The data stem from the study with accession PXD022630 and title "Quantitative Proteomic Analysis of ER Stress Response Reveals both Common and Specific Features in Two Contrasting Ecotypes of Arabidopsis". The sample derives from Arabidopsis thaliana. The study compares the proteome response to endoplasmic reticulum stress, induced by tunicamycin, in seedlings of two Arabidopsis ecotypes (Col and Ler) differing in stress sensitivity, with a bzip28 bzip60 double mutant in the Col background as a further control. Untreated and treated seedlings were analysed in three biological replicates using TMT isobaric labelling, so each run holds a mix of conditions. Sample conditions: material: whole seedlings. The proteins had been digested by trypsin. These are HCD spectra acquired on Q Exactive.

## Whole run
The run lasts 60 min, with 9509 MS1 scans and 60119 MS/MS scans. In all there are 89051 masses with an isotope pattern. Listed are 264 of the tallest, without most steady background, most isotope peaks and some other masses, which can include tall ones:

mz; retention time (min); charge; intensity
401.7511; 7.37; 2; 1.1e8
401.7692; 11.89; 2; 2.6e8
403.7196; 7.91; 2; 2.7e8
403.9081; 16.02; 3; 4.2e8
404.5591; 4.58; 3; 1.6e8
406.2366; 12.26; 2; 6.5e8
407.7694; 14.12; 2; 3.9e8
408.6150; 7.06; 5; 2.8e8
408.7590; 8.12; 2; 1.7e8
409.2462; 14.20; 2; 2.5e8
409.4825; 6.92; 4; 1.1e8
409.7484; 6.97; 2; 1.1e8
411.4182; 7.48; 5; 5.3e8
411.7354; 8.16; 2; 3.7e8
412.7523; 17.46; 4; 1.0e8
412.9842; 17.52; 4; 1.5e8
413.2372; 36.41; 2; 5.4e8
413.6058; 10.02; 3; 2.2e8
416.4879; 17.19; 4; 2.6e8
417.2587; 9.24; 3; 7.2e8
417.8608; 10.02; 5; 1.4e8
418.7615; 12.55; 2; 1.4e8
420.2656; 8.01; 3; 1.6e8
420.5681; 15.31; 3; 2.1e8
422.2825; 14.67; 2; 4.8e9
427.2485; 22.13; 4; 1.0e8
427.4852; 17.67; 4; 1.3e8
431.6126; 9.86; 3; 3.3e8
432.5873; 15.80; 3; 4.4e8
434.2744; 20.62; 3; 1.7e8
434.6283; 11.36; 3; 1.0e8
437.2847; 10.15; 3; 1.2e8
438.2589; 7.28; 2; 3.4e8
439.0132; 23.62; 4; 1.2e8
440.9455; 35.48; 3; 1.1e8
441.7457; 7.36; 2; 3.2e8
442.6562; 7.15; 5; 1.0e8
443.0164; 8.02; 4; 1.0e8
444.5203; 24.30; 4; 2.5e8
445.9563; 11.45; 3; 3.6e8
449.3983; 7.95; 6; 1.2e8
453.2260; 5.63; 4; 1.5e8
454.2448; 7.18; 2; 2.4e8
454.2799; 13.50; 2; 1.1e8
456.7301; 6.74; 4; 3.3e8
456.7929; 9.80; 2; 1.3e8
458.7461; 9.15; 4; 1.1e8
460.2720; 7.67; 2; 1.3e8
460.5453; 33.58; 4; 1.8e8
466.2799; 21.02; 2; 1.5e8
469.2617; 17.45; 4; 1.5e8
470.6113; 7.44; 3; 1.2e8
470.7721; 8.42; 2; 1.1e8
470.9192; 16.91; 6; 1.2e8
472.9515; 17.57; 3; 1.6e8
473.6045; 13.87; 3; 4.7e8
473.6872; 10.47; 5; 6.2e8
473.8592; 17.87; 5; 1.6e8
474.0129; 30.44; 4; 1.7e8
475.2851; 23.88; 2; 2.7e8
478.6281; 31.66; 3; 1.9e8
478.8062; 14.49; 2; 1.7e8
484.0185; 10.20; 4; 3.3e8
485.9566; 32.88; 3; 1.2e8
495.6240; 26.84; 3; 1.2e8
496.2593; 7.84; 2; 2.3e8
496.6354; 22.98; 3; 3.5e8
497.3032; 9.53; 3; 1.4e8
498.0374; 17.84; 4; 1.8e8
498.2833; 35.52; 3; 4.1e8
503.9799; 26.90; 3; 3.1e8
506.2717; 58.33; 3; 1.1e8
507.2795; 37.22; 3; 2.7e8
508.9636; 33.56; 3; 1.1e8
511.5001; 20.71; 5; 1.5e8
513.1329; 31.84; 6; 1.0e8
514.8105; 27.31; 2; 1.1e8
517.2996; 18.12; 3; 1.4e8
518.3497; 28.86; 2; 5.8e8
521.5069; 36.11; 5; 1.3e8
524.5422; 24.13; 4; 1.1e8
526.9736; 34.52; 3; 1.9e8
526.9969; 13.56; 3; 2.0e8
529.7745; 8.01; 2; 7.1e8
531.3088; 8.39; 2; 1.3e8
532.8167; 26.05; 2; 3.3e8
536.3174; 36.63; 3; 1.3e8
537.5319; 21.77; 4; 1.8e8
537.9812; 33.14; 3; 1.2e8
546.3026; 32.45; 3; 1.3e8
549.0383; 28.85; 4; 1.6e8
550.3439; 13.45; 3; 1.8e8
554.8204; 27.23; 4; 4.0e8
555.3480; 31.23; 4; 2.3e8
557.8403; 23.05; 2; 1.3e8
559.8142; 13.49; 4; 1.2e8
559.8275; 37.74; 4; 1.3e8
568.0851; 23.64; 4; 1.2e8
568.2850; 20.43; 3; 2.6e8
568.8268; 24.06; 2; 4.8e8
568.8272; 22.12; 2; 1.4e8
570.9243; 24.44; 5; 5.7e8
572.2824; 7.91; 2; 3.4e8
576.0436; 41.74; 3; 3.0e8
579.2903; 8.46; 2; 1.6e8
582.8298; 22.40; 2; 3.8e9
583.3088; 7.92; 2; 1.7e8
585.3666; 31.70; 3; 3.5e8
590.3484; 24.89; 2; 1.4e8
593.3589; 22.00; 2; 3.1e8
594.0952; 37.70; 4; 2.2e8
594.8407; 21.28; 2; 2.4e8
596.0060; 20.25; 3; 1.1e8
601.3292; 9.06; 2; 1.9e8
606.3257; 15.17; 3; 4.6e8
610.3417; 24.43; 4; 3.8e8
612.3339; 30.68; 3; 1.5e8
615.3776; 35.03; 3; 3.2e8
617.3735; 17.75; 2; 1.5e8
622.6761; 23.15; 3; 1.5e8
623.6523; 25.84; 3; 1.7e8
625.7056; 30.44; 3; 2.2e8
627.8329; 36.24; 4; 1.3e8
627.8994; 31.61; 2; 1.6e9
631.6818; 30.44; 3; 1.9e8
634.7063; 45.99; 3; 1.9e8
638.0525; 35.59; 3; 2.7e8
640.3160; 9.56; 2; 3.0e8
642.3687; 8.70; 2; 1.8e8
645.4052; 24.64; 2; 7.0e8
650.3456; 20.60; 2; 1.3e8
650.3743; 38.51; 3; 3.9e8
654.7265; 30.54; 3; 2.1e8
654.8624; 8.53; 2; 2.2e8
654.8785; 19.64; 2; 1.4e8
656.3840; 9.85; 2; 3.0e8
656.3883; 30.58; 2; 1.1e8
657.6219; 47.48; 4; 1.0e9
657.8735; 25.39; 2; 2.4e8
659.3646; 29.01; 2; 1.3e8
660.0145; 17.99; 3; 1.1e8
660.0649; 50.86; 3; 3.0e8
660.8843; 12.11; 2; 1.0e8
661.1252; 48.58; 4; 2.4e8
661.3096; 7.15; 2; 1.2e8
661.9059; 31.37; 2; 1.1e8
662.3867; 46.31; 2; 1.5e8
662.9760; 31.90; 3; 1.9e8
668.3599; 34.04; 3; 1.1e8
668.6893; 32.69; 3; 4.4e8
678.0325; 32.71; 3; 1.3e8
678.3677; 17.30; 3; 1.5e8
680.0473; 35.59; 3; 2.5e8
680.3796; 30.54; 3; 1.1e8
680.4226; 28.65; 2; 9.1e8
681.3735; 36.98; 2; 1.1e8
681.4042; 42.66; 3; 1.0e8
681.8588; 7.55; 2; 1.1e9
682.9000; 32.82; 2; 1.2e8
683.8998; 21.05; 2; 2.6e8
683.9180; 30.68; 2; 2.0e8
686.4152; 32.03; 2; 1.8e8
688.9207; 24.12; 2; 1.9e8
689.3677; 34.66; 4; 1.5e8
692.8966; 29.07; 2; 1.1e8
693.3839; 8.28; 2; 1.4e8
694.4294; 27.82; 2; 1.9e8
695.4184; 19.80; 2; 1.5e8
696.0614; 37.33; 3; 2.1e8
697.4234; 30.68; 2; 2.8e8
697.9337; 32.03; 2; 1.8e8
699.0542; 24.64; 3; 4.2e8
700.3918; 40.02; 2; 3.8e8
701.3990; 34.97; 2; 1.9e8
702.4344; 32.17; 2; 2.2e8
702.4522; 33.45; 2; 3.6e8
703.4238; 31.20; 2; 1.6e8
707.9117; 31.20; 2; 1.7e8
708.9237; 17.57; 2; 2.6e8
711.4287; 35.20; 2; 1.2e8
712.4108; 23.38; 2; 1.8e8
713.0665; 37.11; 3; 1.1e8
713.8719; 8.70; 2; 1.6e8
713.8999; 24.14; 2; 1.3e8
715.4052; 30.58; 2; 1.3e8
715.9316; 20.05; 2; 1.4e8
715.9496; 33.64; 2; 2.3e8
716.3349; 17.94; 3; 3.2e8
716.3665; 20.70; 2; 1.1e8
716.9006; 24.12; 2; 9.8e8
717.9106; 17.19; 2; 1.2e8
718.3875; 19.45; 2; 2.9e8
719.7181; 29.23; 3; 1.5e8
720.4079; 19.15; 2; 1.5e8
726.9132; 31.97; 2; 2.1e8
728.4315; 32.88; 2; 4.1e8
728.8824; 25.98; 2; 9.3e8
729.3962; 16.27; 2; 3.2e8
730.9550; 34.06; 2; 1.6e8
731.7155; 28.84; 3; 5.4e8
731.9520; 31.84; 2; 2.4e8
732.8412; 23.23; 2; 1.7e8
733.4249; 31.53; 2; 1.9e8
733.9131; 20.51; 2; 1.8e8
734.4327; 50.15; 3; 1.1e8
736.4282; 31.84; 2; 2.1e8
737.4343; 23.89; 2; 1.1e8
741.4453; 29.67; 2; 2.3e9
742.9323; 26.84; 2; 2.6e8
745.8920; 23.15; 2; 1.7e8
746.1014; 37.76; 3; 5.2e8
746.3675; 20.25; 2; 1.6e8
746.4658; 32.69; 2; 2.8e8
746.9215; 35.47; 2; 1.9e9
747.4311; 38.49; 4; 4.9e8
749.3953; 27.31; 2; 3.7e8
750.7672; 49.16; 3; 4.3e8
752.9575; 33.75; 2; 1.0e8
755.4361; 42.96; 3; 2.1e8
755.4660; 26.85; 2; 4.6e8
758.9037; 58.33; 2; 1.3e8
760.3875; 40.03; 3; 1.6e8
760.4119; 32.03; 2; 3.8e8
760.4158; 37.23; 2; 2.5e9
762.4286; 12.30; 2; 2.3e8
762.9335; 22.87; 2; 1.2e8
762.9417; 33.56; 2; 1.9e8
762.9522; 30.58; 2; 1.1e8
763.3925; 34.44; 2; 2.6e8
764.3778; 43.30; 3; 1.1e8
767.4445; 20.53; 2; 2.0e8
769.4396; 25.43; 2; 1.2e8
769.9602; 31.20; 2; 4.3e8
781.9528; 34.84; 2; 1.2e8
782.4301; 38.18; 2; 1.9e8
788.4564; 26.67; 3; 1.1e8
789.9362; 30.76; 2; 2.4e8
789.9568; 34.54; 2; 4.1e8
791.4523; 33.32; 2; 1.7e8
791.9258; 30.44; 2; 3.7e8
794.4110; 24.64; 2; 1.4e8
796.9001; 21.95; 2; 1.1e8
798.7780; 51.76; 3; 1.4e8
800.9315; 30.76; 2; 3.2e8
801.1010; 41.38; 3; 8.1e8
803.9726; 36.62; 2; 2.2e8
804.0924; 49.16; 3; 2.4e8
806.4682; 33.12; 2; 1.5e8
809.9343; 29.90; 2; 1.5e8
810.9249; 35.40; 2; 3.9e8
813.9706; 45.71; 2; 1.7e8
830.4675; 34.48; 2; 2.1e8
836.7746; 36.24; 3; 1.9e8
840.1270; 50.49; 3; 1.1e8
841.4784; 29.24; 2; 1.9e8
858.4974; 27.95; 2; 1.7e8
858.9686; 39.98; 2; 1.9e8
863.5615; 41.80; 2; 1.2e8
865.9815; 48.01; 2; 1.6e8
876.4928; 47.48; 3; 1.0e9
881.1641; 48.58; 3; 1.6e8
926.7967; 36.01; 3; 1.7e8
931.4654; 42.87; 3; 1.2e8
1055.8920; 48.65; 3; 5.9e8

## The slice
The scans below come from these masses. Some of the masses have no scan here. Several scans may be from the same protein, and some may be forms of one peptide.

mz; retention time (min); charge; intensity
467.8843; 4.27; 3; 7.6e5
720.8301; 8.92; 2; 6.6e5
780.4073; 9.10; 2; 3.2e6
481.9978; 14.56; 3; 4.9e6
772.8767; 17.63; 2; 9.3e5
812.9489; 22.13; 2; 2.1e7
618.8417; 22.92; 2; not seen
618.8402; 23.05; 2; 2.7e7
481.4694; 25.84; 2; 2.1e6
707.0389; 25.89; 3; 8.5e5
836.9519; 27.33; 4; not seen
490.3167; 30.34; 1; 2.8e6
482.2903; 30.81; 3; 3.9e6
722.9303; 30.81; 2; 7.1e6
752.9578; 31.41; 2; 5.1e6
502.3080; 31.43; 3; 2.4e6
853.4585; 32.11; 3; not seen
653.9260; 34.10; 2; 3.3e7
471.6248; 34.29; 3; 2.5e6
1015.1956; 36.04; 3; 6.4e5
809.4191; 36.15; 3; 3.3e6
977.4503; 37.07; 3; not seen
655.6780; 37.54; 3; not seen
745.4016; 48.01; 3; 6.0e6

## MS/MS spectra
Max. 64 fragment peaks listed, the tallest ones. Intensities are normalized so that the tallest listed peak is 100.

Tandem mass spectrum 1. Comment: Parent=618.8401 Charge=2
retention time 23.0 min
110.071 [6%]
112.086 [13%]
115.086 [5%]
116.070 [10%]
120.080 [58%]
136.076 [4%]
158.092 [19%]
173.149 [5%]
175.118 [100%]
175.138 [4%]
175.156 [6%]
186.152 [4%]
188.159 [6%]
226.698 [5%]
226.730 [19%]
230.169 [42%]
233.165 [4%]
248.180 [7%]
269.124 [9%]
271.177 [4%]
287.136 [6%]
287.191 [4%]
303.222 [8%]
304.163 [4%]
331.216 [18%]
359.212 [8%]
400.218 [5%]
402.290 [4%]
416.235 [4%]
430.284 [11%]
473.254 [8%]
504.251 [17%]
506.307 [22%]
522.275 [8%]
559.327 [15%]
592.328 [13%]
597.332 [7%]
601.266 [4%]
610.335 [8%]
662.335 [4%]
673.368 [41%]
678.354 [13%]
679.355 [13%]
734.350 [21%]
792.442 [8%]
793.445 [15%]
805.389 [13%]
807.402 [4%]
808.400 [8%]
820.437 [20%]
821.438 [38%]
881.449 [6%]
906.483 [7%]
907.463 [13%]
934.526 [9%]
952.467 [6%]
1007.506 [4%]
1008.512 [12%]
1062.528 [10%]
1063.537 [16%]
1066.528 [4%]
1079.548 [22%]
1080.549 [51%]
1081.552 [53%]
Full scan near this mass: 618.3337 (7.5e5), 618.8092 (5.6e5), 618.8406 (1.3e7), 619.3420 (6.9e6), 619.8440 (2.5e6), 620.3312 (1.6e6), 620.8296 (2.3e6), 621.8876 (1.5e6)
Fragment assignments:
y1	175.118
y2	304.163
y5	678.354
y6	807.402
b1	331.216
b2	430.284
b3	559.327
b4	673.368
b5	820.437
y1-NH3	158.092
y2-NH3	287.136
y3-NH3	400.218
a1	303.222
a2	402.290
a5	792.442
p-NH3^2	610.335
int ENFL	504.251
imm. R-NH3	112.086
imm. F	120.080
whole tag	230.169
Interpretation: [TMT6plex]-TVENFLER (prob. 99%)
Protein: Small ribosomal subunit protein uS4z (RPS9B, Q9LXG1) (or a close relative)

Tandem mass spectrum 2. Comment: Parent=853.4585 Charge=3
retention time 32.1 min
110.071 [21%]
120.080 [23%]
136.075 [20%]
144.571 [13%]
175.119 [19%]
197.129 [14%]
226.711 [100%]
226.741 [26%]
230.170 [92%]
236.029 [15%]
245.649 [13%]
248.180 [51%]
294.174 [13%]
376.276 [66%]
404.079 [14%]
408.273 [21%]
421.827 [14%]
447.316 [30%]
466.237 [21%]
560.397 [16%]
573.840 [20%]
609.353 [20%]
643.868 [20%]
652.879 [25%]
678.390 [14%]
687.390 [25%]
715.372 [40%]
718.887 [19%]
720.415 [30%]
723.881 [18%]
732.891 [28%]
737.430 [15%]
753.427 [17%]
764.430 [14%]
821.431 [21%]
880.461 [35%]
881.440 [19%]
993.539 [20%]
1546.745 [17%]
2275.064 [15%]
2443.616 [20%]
Fragment assignments:
y1	376.276
y2	447.316
y3	560.397
y4	720.415
y5	880.461
y6	993.539
b3^2	408.273
b6^2	573.840
b7^2	609.353
b8^2	652.879
b9^2	732.891
b8-H2O^2	643.868
b9-H2O^2	723.881
whole tag	230.170
Interpretation: [TMT6plex]-K[TMT6plex]IDETTASC[Carbamidomethyl]VIC[Carbamidomethyl]C[Carbamidomethyl]LAK[TMT6plex] at M+2 (prob. 90%)
Protein: ChrR-like cupin domain-containing protein (C24_LOCUS11617, A0A5S9X9F4)

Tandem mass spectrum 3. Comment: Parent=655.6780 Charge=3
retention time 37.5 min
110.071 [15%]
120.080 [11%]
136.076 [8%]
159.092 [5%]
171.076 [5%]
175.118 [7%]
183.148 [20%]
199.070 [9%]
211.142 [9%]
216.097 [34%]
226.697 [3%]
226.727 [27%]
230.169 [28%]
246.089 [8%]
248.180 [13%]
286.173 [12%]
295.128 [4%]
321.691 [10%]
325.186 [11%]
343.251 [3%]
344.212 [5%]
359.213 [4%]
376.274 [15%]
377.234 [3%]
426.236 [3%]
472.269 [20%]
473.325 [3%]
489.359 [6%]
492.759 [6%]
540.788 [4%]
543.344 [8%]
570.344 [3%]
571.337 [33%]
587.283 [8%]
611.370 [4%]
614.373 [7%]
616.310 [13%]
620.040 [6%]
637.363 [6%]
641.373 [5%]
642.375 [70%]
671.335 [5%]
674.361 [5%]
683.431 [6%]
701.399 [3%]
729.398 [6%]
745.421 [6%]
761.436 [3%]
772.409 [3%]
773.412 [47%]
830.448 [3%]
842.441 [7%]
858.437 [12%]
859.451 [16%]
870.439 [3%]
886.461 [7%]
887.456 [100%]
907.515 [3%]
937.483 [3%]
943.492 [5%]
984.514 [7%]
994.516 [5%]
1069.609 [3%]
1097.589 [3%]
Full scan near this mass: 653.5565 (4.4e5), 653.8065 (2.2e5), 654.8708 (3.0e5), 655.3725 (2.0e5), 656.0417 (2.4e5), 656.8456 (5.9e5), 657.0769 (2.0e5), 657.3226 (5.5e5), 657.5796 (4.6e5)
Fragment assignments:
y1	175.118
y7	937.483
y8	994.516
b1	359.213
b4	616.310
b5	729.398
b6	858.437
a5	701.399
a6	830.448
imm. Y	136.076
imm. W	159.092
whole tag	230.169
Interpretation: [TMT6plex]-EAEGLEIGNSVYWIR (prob. 90%)
Protein: mRNA cap guanine-N(7) methyltransferase 1 (At3g20650, Q9LHQ7)

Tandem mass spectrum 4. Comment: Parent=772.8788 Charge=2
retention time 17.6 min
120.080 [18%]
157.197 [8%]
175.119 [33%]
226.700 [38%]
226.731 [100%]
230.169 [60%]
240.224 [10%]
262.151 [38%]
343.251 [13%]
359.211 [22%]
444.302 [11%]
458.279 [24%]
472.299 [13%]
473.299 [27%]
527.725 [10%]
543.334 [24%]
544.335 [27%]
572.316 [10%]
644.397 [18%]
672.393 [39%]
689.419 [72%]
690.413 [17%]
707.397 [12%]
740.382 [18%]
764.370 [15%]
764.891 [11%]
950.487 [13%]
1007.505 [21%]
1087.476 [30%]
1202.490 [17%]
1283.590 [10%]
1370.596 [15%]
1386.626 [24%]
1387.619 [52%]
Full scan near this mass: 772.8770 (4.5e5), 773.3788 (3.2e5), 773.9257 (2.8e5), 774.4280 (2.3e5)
Fragment assignments:
y1	175.119
y2	262.151
y10	1087.476
y11	1202.490
b1	343.251
b2	458.279
b3	572.316
b7	950.487
b8	1007.505
b10	1283.590
b11	1370.596
a3	544.335
p-NH3^2	764.370
imm. F	120.080
whole tag	230.169
Interpretation: [TMT6plex]-LDNYSGAGFESR (prob. 99%)
Protein: Xyloglucan endotransglucosylase/hydrolase protein 9 (XTH9, Q8LDW9)

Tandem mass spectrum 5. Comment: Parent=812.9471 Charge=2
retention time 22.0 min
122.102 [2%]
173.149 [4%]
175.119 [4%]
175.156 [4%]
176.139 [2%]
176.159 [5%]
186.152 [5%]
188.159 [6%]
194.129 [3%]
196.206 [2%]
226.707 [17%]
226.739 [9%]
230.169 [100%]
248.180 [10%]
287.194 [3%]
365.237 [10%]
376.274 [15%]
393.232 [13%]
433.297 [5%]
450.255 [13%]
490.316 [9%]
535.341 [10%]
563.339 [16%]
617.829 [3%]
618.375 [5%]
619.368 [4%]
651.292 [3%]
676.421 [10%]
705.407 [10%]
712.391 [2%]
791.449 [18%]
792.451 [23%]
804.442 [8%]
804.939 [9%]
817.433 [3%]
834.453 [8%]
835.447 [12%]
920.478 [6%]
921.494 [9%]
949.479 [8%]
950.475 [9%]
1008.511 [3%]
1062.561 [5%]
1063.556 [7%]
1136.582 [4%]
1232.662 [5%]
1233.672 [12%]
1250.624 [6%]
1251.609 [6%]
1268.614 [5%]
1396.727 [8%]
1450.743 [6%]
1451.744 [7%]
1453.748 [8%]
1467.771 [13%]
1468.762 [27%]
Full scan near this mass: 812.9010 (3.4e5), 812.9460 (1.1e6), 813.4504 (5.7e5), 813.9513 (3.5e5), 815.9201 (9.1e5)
Fragment assignments:
y1	376.274
y2	490.316
y3	618.375
y4	705.407
y5	834.453
y6	949.479
y7	1062.561
y9	1232.662
b1	393.232
b2	450.255
b3	563.339
b4	676.421
b5	791.449
b6	920.478
y5-NH3	817.433
a1	365.237
a3	535.341
p-NH3^2	804.442
whole tag	230.169
p-NH3^2 M+1	804.939
y6 M+1	950.475
Interpretation: [TMT6plex]-YGLLDESQNK[TMT6plex] (prob. 99%)
Protein: Small ribosomal subunit protein uS4z (RPS9B, Q9LXG1)

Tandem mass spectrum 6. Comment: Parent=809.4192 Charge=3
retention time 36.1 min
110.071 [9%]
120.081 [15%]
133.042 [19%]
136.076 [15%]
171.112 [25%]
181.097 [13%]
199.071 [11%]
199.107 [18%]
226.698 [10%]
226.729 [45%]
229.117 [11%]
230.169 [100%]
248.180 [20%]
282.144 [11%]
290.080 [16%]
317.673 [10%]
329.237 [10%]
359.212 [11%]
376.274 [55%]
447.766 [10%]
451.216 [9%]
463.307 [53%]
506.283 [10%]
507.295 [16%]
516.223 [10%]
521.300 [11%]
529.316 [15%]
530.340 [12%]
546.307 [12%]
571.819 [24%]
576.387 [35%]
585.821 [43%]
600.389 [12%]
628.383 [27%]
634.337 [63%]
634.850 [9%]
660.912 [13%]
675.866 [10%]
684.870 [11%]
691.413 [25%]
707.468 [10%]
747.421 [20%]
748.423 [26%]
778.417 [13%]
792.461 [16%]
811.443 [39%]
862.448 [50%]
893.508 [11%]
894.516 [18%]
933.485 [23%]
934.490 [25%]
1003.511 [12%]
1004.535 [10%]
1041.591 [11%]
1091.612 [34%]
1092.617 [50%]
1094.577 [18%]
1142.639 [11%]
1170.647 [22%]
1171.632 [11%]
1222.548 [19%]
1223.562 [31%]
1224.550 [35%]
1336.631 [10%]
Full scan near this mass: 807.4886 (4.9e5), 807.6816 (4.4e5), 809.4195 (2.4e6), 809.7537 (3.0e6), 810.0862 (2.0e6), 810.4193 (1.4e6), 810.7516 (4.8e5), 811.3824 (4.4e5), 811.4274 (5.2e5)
Fragment assignments:
y1	376.274
y2	463.307
y3	576.387
y4	691.413
y5	792.461
y6	893.508
y8	1091.612
y8^2	546.307
b1	359.212
b2	506.283
b3	634.337
b4	747.421
b5	862.448
b6	933.485
b8	1222.548
int PTTTD	516.223
imm. F	120.081
imm. C(cam)	133.042
whole tag	230.169
b6 M+1	934.490
Interpretation: [TMT6plex]-EFQIDAC[Carbamidomethyl]EIPTTTDLSK[TMT6plex] (prob. 99%)
Protein: Xyloglucan endotransglucosylase/hydrolase protein 9 (XTH9, Q8LDW9)

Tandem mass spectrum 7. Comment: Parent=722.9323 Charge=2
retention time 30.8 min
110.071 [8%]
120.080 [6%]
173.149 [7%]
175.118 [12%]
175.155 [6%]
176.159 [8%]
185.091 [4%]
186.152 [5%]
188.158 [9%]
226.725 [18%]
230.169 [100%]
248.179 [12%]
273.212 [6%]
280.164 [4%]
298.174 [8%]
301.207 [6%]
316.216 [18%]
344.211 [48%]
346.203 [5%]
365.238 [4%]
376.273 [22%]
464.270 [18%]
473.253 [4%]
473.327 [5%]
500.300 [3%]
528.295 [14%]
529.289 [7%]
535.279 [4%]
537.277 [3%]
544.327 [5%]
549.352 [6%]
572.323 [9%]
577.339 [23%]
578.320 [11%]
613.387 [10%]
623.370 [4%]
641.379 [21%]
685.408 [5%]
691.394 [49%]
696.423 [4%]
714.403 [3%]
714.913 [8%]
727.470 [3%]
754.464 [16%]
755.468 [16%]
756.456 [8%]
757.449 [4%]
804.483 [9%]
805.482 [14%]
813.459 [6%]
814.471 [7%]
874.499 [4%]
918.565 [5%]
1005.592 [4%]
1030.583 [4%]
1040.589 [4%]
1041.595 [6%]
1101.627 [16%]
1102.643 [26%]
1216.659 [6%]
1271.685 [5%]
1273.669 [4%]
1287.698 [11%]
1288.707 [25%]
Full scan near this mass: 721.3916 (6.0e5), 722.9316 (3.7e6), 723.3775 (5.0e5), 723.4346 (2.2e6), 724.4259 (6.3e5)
Fragment assignments:
y1	376.273
y3	691.394
y4	804.483
b1	344.211
b3	528.295
b4	641.379
b5	754.464
b4-H2O	623.370
a1	316.216
a3	500.300
a4	613.387
int PSL-H2O	280.164
int PSL	298.174
whole tag	230.169
Interpretation: [TMT6plex]-NPSLLPW[Dioxidation]K[TMT6plex] (prob. 90%)
Protein: Glyceraldehyde-3-phosphate dehydrogenase GAPA1, chloroplastic (GAPA1, P25856)

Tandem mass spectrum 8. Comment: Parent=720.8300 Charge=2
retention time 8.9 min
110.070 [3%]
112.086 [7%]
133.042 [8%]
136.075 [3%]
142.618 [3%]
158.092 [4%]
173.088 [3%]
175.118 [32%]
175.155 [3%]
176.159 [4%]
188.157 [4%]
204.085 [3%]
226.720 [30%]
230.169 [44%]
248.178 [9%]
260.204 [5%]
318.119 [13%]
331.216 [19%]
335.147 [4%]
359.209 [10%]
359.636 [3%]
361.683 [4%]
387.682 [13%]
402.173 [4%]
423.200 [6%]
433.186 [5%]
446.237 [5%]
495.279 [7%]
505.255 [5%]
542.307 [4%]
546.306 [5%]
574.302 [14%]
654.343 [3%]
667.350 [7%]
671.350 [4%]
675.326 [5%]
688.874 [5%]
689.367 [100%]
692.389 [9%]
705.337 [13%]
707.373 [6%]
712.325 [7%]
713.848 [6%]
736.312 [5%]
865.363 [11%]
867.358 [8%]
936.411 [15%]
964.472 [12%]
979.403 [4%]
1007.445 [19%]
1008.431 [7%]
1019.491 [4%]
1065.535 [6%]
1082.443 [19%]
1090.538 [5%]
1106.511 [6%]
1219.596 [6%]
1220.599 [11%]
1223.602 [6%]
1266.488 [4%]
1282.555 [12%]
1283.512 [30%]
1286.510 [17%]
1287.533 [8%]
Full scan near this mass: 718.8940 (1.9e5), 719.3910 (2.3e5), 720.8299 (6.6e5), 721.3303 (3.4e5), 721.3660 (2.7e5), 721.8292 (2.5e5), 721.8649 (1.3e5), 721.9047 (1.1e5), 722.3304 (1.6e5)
Fragment assignments:
y1	175.118
y2	335.147
y4	505.255
y6	736.312
y7	867.358
y9	1082.443
b1	359.209
b2	446.237
b3	574.302
b4	705.337
b5	865.363
b6	936.411
b7	1007.445
b8	1106.511
y1-NH3	158.092
y2-NH3	318.119
a1	331.216
a3	546.306
p-NH3^2	712.325
int C[Carbamidomethyl]AAV	402.173
imm. R-NH3	112.086
imm. C(cam)	133.042
whole tag	230.169
Interpretation: [TMT6plex]-ESQMC[Carbamidomethyl]AAVC[Carbamidomethyl]R (prob. 99%)
Protein: Transmembrane 9 superfamily member 10 (TMN10, Q8RWW1)

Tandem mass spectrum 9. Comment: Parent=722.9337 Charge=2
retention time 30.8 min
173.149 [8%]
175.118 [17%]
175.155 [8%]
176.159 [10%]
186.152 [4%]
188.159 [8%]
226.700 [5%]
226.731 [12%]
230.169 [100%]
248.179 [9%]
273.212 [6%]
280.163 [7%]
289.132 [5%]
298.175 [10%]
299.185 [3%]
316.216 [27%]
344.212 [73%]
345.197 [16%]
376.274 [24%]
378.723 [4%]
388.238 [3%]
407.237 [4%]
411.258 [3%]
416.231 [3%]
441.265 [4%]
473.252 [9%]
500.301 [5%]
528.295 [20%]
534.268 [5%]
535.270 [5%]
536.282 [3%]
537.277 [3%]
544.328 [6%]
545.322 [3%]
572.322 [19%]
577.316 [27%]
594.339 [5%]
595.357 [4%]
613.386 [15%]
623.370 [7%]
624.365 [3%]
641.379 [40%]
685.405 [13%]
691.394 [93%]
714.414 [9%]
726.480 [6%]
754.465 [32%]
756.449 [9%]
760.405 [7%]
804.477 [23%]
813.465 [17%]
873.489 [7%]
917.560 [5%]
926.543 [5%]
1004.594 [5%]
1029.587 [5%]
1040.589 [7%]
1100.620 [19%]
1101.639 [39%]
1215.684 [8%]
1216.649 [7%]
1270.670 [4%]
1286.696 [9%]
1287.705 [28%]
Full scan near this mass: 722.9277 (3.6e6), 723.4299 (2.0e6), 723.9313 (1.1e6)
The same precursor as scan 7 and at about the same time. Shared peaks include scan 7's b1, b3, b4, b5, y1, y3 and y4.
Fragment assignments:
y1	376.274
y2	594.339
y3	691.394
y4	804.477
y5	917.560
y6	1004.594
y7	1101.639
b1	344.212
b2	441.265
b3	528.295
b4	641.379
b5	754.465
y2-NH3	577.316
b4-H2O	623.370
a1	316.216
a3	500.301
a4	613.386
p-NH3^2	714.414
int PSL-H2O	280.163
int PSL	298.175
int PSLL	411.258
whole tag	230.169
b4-H2O M+1	624.365
Interpretation: [TMT6plex]-NPSLLPW[Dioxidation]K[TMT6plex] (prob. 90%)
Protein: Glyceraldehyde-3-phosphate dehydrogenase GAPA1, chloroplastic (GAPA1, P25856)

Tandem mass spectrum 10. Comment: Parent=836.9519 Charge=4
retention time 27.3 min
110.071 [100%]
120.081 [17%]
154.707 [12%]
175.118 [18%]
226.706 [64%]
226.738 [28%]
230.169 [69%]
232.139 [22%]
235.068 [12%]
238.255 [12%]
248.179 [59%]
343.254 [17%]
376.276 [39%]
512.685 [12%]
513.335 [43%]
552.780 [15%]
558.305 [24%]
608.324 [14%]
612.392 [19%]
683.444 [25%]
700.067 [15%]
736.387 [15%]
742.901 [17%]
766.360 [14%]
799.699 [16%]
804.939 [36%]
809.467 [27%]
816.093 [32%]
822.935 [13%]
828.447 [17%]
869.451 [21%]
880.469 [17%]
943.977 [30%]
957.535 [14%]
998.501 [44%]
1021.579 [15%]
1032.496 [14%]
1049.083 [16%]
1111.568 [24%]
Fragment assignments:
y1	376.276
y2	513.335
y3	612.392
y4	683.444
b3	558.305
b6	869.451
b7	998.501
b8	1111.568
b12^2	766.360
b13^2	822.935
b15^2	943.977
b17^2	1049.083
imm. H	110.071
whole tag	230.169
Interpretation: [TMT6plex]-EQAPVDEIHPGELNQPIEVSHLAVHK[TMT6plex] (prob. 90%)
Protein: PLAC8 family protein (Q8LE00)

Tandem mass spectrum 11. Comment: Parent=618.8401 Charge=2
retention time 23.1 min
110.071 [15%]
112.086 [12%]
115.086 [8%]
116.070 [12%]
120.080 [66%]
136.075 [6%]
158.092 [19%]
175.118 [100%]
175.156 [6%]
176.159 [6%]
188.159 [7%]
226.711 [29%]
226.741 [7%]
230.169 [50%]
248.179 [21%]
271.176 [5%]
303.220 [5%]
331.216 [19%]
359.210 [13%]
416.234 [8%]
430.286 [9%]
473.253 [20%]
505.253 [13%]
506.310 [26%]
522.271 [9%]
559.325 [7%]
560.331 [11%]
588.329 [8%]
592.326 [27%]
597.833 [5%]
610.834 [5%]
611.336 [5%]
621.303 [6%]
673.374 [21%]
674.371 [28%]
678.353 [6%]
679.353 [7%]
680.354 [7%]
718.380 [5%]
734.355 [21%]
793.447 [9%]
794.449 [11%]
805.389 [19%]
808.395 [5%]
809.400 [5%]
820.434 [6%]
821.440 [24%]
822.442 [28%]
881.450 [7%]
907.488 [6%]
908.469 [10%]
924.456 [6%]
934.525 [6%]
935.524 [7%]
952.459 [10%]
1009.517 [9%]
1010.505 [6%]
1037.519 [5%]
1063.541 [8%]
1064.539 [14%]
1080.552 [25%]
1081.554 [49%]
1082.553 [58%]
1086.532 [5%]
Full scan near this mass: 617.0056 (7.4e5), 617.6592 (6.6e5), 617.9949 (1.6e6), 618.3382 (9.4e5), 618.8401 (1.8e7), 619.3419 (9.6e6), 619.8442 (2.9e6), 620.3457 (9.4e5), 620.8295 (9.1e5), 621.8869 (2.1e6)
Fragment assignments: none
Interpretation: unknown

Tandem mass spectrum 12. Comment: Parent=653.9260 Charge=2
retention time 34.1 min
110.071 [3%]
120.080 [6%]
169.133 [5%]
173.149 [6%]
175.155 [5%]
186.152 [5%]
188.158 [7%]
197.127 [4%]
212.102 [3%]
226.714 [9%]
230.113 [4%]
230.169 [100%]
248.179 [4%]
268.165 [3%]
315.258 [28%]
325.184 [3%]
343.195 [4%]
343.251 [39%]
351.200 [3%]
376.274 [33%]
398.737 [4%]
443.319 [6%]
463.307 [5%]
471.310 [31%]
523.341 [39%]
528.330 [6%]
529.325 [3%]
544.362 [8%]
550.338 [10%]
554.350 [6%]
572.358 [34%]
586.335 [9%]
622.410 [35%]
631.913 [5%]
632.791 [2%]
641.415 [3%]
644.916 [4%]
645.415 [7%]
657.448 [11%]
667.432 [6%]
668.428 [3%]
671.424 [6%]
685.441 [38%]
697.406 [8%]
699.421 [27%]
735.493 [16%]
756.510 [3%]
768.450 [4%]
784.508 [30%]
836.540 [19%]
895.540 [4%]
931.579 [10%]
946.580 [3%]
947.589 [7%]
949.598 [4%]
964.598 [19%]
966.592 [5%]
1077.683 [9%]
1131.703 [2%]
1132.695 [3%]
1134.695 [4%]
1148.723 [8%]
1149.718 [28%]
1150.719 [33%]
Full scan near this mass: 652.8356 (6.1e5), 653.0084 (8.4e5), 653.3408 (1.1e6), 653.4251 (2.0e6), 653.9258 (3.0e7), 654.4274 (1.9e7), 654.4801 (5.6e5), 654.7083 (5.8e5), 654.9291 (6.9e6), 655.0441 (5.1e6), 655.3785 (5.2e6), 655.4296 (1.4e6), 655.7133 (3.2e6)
Fragment assignments:
y1	376.274
y2	523.341
y3	622.410
y4	735.493
y5	836.540
y6	964.598
b1	343.251
b2	471.310
b3	572.358
b4	685.441
b5	784.508
b6	931.579
y6-H2O	946.580
b3-H2O	554.350
b4-H2O	667.432
a1	315.258
a2	443.319
a3	544.362
a4	657.448
a5	756.510
p-H2O^2	644.916
p-NH3^2	645.415
int QT-H2O	212.102
int QT	230.113
int QTI-H2O	325.184
int QTI	343.195
imm. F	120.080
whole tag	230.169
b4-H2O M+1	668.428
Interpretation: [TMT6plex]-LQTIVFK[TMT6plex] (prob. 99%)
Protein: Small ribosomal subunit protein uS4z (RPS9B, Q9LXG1) (or a close relative)

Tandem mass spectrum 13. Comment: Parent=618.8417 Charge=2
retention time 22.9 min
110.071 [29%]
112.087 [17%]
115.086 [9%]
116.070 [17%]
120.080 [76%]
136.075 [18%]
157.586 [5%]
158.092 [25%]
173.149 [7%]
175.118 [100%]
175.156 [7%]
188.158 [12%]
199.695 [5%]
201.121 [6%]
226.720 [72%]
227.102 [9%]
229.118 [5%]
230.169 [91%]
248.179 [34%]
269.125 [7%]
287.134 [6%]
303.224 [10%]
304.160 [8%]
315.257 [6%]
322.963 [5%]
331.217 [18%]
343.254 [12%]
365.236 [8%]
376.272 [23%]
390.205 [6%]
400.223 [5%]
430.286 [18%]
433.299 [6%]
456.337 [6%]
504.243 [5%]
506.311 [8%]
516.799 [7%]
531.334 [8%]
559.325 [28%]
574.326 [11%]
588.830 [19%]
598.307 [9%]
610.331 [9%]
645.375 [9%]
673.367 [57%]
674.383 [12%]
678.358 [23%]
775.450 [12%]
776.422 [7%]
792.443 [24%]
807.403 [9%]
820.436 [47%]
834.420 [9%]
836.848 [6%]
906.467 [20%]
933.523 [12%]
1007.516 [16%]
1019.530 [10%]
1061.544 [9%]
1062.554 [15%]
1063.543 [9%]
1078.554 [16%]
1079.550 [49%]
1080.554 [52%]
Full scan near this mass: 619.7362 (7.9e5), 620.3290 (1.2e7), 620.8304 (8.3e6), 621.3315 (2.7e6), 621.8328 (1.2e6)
The same precursor as scan 1 and at about the same time. The peaks in common include scan 1's b2, b3, b4, b5, y1, y2, y5 and y6.
Fragment assignments:
y1	175.118
y2	304.160
y5	678.358
y6	807.403
y7	906.467
b1	331.217
b2	430.286
b3	559.325
b4	673.367
b5	820.436
b6	933.523
b7	1062.554
y1-NH3	158.092
y2-NH3	287.134
y3-NH3	400.223
a1	303.224
a3	531.334
a4	645.375
a5	792.443
p-NH3^2	610.331
int VE-CO	201.121
int VE	229.118
int FLE	390.205
int ENFL	504.243
imm. R-NH3	112.087
imm. F	120.080
whole tag	230.169
b7 M+1	1063.543
Interpretation: [TMT6plex]-TVENFLER (prob. 99%)
Protein: Small ribosomal subunit protein uS4z (RPS9B, Q9LXG1) (or a close relative)

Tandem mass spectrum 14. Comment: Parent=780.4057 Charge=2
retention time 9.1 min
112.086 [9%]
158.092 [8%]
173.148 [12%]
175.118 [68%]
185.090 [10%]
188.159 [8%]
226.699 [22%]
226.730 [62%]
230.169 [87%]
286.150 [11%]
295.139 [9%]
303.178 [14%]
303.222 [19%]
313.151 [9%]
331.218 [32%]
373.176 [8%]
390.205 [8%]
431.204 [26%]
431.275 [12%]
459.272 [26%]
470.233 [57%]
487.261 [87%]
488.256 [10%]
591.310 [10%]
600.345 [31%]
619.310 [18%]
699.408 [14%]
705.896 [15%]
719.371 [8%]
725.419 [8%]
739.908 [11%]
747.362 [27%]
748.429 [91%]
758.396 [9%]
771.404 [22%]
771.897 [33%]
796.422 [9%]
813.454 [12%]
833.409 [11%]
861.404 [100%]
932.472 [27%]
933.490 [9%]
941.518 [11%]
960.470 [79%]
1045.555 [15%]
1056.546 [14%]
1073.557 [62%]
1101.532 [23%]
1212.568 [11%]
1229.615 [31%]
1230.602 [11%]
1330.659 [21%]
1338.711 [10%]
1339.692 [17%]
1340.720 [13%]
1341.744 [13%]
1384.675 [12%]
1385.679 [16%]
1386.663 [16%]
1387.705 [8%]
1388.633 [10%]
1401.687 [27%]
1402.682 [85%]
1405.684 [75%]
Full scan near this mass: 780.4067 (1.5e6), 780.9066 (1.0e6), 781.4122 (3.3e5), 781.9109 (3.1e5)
Fragment assignments:
y1	175.118
y2	303.178
y3	390.205
y4	487.261
y5	600.345
y6	699.408
y7	813.454
y8	941.518
y9	1101.532
y10	1229.615
b1	331.218
b2	459.272
b3	619.310
b4	747.362
b5	861.404
b6	960.470
b7	1073.557
b10	1385.679
y1-NH3	158.092
y2-NH3	286.150
y3-NH3	373.176
y4-NH3	470.233
y7-NH3	796.422
y10-NH3	1212.568
b7-NH3	1056.546
a1	303.222
a2	431.275
a3	591.310
a4	719.371
a5	833.409
a6	932.472
a7	1045.555
p-H2O^2	771.404
p-NH3^2	771.897
int PS	185.090
int PSQ-H2O	295.139
int PSQ	313.151
imm. R-NH3	112.086
whole tag	230.169
y4 M+1	488.256
a6 M+1	933.490
y10 M+1	1230.602
b10 M+1	1386.663
Interpretation: [TMT6plex]-TQC[Carbamidomethyl]QNVLPSQR (prob. 99%)
Protein: Probable inactive purple acid phosphatase 29 (PAP29, Q9FMK9)

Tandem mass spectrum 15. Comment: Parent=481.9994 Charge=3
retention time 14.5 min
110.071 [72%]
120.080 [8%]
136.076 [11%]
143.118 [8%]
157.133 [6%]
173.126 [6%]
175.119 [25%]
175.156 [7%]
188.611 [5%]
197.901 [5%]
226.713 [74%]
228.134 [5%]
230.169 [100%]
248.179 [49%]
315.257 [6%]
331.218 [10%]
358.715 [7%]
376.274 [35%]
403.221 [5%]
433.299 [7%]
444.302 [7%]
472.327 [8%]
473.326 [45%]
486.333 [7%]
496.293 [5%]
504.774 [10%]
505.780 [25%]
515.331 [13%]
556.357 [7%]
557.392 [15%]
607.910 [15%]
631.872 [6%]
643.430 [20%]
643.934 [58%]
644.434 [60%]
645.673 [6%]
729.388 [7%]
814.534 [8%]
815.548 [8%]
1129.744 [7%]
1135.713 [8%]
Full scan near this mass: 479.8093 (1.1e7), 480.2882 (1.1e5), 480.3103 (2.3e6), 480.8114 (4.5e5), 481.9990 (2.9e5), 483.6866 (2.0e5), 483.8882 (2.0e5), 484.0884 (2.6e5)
Fragment assignments: none
Interpretation: unassigned

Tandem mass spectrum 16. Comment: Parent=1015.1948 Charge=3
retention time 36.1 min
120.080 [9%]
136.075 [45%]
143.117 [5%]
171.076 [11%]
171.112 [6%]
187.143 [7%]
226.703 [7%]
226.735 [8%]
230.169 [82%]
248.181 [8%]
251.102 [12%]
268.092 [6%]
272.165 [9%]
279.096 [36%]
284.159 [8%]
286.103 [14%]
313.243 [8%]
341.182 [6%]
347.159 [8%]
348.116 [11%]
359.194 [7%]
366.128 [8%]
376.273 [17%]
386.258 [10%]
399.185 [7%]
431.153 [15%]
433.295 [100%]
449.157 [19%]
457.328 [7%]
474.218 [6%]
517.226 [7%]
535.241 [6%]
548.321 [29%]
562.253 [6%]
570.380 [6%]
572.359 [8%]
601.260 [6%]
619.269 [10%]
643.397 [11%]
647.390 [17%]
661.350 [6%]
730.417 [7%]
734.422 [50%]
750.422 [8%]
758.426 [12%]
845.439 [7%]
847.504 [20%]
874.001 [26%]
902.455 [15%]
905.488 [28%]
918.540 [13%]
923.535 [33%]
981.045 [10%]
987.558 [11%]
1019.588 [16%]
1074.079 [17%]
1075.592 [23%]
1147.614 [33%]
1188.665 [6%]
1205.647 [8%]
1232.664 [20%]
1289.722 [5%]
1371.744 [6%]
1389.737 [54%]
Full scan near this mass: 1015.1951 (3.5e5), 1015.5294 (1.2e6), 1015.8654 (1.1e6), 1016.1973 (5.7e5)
Fragment assignments:
y1	376.273
y2	433.295
y3	548.321
y4	647.390
y5	734.422
y6	847.504
y7	918.540
y8	1019.588
y10	1205.647
y12	1389.737
y13^2	874.001
y14^2	923.535
y15^2	981.045
y17^2	1074.079
y18^2	1147.614
y20^2	1232.664
b2	279.096
b3	366.128
b3-H2O	348.116
b5-H2O	562.253
b6-H2O	619.269
a2	251.102
int LG-CO	143.117
int LG	171.112
int STLG	359.194
int VK[TMT6plex]	457.328
int DVK[TMT6plex]	572.359
int ADVK[TMT6plex]	643.397
imm. F	120.080
imm. Y	136.075
whole tag	230.169
Interpretation: YDSTLGIFDADVK[TMT6plex]PSGETAISVDGK[TMT6plex] (prob. 99%)
Protein: Glyceraldehyde-3-phosphate dehydrogenase GAPA1, chloroplastic (GAPA1, P25856)

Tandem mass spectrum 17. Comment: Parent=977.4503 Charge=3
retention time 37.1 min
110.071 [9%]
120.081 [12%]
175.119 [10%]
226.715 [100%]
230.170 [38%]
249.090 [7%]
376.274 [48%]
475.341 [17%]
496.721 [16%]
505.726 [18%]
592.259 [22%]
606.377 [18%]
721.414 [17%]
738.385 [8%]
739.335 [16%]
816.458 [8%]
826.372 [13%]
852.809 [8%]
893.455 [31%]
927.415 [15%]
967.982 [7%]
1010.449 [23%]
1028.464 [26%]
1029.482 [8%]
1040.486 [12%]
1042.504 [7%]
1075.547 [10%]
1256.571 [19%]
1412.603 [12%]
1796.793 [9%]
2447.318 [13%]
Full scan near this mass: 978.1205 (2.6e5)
Fragment assignments:
y1	376.274
y2	475.341
y3	606.377
y4	721.414
y6	893.455
y7	1040.486
b3	592.259
b4	739.335
b5	826.372
b6	927.415
b7	1028.464
b9	1256.571
b7-H2O	1010.449
b11-H2O	1412.603
int TM[Oxidation]	249.090
imm. F	120.081
whole tag	230.170
b7 M+1	1029.482
Interpretation: [TMT6plex]-C[Carbamidomethyl]SDFSTTIDSSLTM[Oxidation]VM[Oxidation]GDDMVK[TMT6plex] (prob. 99%)
Protein: Glyceraldehyde-3-phosphate dehydrogenase GAPA1, chloroplastic (GAPA1, P25856)

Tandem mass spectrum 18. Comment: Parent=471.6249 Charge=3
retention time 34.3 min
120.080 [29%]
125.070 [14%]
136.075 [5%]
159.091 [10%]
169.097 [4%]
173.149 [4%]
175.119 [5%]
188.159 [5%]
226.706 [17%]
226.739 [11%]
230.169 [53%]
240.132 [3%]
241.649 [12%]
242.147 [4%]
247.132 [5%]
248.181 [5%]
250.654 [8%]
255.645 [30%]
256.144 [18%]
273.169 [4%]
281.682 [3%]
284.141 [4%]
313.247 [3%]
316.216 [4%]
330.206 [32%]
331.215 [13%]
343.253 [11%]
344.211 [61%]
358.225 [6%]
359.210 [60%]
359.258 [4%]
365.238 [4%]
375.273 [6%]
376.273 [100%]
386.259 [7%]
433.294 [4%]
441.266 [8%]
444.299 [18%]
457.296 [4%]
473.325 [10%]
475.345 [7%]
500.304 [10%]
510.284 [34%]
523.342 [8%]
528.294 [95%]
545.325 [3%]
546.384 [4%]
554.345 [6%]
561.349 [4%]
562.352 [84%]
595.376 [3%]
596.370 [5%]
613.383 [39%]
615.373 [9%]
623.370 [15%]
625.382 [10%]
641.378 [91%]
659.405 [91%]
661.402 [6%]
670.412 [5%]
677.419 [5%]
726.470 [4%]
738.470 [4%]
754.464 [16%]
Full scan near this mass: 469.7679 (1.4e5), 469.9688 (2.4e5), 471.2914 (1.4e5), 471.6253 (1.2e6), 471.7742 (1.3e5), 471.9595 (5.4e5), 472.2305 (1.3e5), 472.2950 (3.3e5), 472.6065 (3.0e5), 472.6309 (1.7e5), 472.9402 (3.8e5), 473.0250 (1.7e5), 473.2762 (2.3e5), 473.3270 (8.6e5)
Against scan 7, the neutral mass is about 32.00 Da lighter. Recurring here: that scan's b1, b3, b4, b5 and y1. Moved by the same mass: that scan's y3 to 659.405.
Fragment assignments:
y1	376.273
y2	562.352
y2^2	281.682
y3	659.405
y3^2	330.206
b1	344.211
b2	441.266
b3	528.294
b4	641.378
b5	754.464
y2-NH3	545.325
y2-NH3^2	273.169
b3-H2O	510.284
b4-H2O	623.370
a1	316.216
a3	500.304
a4	613.383
a5	726.470
int PW-CO	256.144
int PW	284.141
imm. W	159.091
whole tag	230.169
Interpretation: [TMT6plex]-NPSLLPWK[TMT6plex] (prob. 99%)
Protein: Glyceraldehyde-3-phosphate dehydrogenase GAPA1, chloroplastic (GAPA1, P25856)

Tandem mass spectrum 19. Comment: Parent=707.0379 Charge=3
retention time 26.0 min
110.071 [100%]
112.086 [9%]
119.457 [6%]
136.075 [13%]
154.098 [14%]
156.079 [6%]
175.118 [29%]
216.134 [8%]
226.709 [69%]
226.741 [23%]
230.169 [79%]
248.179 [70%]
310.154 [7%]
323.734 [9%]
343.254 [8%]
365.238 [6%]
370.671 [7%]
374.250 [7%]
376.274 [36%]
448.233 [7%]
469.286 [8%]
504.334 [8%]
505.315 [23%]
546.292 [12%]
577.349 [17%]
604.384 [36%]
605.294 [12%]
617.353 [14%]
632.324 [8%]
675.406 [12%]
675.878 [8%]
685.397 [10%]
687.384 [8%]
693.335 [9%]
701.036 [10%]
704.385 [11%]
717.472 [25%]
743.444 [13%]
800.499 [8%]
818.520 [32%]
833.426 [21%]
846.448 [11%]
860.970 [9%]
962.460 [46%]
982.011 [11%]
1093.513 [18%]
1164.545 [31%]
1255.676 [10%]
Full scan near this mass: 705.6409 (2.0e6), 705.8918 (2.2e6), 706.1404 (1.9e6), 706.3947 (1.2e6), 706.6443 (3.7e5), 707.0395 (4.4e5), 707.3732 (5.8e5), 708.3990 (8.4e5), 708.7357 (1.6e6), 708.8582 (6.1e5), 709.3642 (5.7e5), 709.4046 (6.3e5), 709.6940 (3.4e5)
Fragment assignments:
y1	376.274
y2	505.315
y3	604.384
y4	717.472
y5	818.520
b4	605.294
b5	704.385
b6	833.426
b7	962.460
b8	1093.513
b9	1164.545
y5-H2O	800.499
y6-H2O^2	469.286
b11-NH3^2	693.335
p-H2O^3	701.036
int AHT	310.154
imm. H	110.071
whole tag	230.169
Interpretation: [TMT6plex]-SNSSVEEMAHTIVEK[TMT6plex] (prob. 99%)
Protein: NADPH-dependent pterin aldehyde reductase (At1g10310, Q9SY73)

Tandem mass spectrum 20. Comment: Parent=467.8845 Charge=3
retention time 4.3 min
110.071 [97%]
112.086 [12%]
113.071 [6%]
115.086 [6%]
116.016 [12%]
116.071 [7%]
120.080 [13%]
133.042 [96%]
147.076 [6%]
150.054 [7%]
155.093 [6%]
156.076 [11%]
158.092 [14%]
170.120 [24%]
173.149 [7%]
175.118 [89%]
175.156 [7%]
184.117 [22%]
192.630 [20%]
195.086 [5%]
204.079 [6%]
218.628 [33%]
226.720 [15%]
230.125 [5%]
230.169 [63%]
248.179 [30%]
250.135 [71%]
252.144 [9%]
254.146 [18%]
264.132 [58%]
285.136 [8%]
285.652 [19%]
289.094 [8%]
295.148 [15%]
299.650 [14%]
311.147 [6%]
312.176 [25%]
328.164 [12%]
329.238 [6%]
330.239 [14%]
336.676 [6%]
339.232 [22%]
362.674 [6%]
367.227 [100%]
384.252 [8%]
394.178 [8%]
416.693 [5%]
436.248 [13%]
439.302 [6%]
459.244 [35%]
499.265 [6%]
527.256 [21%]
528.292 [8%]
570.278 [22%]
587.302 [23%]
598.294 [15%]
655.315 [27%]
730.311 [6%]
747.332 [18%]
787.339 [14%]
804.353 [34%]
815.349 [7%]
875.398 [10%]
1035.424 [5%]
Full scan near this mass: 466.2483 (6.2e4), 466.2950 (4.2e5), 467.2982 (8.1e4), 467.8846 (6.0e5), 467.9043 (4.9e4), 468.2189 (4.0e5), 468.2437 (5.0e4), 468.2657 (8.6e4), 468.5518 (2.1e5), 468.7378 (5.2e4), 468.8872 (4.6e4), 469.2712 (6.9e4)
Fragment assignments:
y1	175.118
y2	312.176
y3	459.244
y3^2	230.125
y4	587.302
y5	747.332
y6	804.353
y7	875.398
y8	1035.424
b1	367.227
b1^2	184.117
b2	527.256
b2^2	264.132
b3	598.294
b3^2	299.650
b4	655.315
b4^2	328.164
b5	815.349
y1-NH3	158.092
y2-NH3	295.148
y4-NH3	570.278
y5-NH3	730.311
a1	339.232
a2	499.265
a5	787.339
int FH	285.136
int C[Carbamidomethyl]Q	289.094
imm. H	110.071
imm. R-NH3	112.086
imm. F	120.080
imm. C(cam)	133.042
whole tag	230.169
Interpretation: [TMT6plex]-HC[Carbamidomethyl]AGC[Carbamidomethyl]QFHR (prob. 99%)
Protein: PPIase cyclophilin-type domain-containing protein (C24_LOCUS18300, A0A5S9XT86)

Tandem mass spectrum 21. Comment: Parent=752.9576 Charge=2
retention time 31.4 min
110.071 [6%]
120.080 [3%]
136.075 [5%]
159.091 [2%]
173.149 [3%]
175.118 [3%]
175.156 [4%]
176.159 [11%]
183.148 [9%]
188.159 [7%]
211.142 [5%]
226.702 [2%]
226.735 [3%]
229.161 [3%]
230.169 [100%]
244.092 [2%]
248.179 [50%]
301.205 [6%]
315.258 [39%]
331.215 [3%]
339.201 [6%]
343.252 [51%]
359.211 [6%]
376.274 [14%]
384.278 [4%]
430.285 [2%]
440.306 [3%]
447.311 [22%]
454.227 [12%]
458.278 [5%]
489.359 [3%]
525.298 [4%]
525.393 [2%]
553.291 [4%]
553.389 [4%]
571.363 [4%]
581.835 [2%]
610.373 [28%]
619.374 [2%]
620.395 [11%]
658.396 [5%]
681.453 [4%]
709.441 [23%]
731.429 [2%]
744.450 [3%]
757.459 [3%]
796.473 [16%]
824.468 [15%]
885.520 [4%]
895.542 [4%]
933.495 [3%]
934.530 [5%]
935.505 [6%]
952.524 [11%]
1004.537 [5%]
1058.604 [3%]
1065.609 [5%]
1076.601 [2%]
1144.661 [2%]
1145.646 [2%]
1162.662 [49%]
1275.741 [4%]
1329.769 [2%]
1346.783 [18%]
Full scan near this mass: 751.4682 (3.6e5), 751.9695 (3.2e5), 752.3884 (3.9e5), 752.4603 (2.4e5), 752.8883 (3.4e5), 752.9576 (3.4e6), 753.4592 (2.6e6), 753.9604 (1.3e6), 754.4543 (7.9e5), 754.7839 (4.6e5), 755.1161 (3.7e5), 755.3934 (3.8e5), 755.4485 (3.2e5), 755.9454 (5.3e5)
Fragment assignments:
y1	376.274
y3	620.395
b1	359.211
b2	458.278
b3	571.363
b4	658.396
b5	757.459
b6	885.520
y4-NH3	731.429
a1	331.215
a2	430.285
p-NH3^2	744.450
imm. F	120.080
whole tag	230.169
Interpretation: [TMT6plex]-EVLSVQPFK[TMT6plex] (prob. 90%)
Protein: J domain-containing protein (AXX17_At2g04360, A0A178VXT9)

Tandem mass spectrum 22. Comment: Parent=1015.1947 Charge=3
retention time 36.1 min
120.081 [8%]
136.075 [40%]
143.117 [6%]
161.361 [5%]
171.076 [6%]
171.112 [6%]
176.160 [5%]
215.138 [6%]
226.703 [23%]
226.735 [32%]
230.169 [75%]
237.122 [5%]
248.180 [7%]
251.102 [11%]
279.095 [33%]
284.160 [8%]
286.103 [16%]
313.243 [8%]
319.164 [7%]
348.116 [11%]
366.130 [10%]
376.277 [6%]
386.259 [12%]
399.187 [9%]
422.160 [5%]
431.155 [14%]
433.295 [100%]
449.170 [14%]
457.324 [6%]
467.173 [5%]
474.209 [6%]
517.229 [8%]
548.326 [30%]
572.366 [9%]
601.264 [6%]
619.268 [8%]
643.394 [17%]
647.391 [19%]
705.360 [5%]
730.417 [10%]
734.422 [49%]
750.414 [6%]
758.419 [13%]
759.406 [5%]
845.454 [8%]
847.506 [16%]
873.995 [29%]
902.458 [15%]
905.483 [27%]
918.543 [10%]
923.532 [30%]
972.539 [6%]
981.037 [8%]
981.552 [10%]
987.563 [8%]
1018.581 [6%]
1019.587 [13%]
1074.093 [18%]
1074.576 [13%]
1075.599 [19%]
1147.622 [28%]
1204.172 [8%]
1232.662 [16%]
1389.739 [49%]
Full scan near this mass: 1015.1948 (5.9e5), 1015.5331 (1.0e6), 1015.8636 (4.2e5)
Same precursor as scan 16 and at about the same time. The peaks in common include scan 16's y8, y12, y13^2, y14^2, y15^2, y17^2, y18^2 and y20^2.
Fragment assignments:
y1	376.277
y2	433.295
y3	548.326
y4	647.391
y5	734.422
y6	847.506
y7	918.543
y8	1019.587
y12	1389.739
y13^2	873.995
y14^2	923.532
y15^2	981.037
y17^2	1074.093
y18^2	1147.622
y19^2	1204.172
y20^2	1232.662
b2	279.095
b3	366.130
b4	467.173
y15-NH3^2	972.539
b3-H2O	348.116
b4-H2O	449.170
b6-H2O	619.268
a2	251.102
int LG-CO	143.117
int LG	171.112
int TL	215.138
int DVK[TMT6plex]	572.366
int ADVK[TMT6plex]	643.394
imm. F	120.081
imm. Y	136.075
whole tag	230.169
y15^2 M+1	981.552
Interpretation: YDSTLGIFDADVK[TMT6plex]PSGETAISVDGK[TMT6plex] (prob. 99%)
Protein: Glyceraldehyde-3-phosphate dehydrogenase GAPA1, chloroplastic (GAPA1, P25856)

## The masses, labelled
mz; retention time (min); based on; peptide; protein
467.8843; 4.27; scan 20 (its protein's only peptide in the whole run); [TMT6plex]-HC[Carbamidomethyl]AGC[Carbamidomethyl]QFHR; PPIase cyclophilin-type domain-containing protein (A0A5S9XT86) (rests on one peptide)
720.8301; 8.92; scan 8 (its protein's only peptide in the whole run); [TMT6plex]-ESQMC[Carbamidomethyl]AAVC[Carbamidomethyl]R; TMN10 (rests on one peptide)
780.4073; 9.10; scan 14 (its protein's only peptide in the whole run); [TMT6plex]-TQC[Carbamidomethyl]QNVLPSQR; PAP29 (rests on one peptide)
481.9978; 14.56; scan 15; unassigned; -
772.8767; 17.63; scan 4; [TMT6plex]-LDNYSGAGFESR; XTH9
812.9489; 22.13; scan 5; [TMT6plex]-YGLLDESQNK[TMT6plex]; RPS9B
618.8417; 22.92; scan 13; [TMT6plex]-TVENFLER; RPS9B (or a close relative)
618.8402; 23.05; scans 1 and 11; [TMT6plex]-TVENFLER; RPS9B (or a close relative)
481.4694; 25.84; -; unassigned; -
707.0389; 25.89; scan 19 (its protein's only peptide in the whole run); [TMT6plex]-SNSSVEEMAHTIVEK[TMT6plex]; At1g10310 (rests on one peptide)
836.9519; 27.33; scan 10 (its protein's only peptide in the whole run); [TMT6plex]-EQAPVDEIHPGELNQPIEVSHLAVHK[TMT6plex]; PLAC8 family protein (Q8LE00) (rests on one peptide)
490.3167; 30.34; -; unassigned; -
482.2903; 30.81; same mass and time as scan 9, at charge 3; [TMT6plex]-NPSLLPW[Dioxidation]K[TMT6plex]; GAPA1
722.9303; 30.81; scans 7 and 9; [TMT6plex]-NPSLLPW[Dioxidation]K[TMT6plex]; GAPA1
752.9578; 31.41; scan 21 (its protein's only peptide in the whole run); [TMT6plex]-EVLSVQPFK[TMT6plex]; J domain-containing protein (A0A178VXT9) (rests on one peptide)
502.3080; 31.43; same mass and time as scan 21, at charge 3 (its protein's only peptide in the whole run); [TMT6plex]-EVLSVQPFK[TMT6plex]; J domain-containing protein (A0A178VXT9) (rests on one peptide)
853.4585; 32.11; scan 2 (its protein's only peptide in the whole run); [TMT6plex]-K[TMT6plex]IDETTASC[Carbamidomethyl]VIC[Carbamidomethyl]C[Carbamidomethyl]LAK[TMT6plex] at M+2; ChrR-like cupin domain-containing protein (A0A5S9X9F4) (rests on one peptide)
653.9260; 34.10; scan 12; [TMT6plex]-LQTIVFK[TMT6plex]; RPS9B (or a close relative)
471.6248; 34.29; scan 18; [TMT6plex]-NPSLLPWK[TMT6plex]; GAPA1
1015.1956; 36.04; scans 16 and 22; YDSTLGIFDADVK[TMT6plex]PSGETAISVDGK[TMT6plex]; GAPA1
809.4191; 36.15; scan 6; [TMT6plex]-EFQIDAC[Carbamidomethyl]EIPTTTDLSK[TMT6plex]; XTH9
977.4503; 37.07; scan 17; [TMT6plex]-C[Carbamidomethyl]SDFSTTIDSSLTM[Oxidation]VM[Oxidation]GDDMVK[TMT6plex]; GAPA1
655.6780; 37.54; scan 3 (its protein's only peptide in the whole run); [TMT6plex]-EAEGLEIGNSVYWIR; At3g20650 (rests on one peptide)
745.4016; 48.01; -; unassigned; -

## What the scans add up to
- Scans 1, 5, 12 and 13: 3 peptides of Small ribosomal subunit protein uS4z (RPS9B, Q9LXG1). These scans cover residues 85-94, 102-109 and 111-117 of its 198 residues. 2 of the peptides could also come from a close relative.
- Scans 4 and 6: 2 peptides of Xyloglucan endotransglucosylase/hydrolase protein 9 (XTH9, Q8LDW9). These scans cover residues 53-64 and 217-233 of its 290 residues.
- Scans 7, 9, 16, 17, 18 and 22: 3 peptides of Glyceraldehyde-3-phosphate dehydrogenase GAPA1, chloroplastic (GAPA1, P25856). These scans cover residues 108-132, 141-148 and 348-369 of its 396 residues.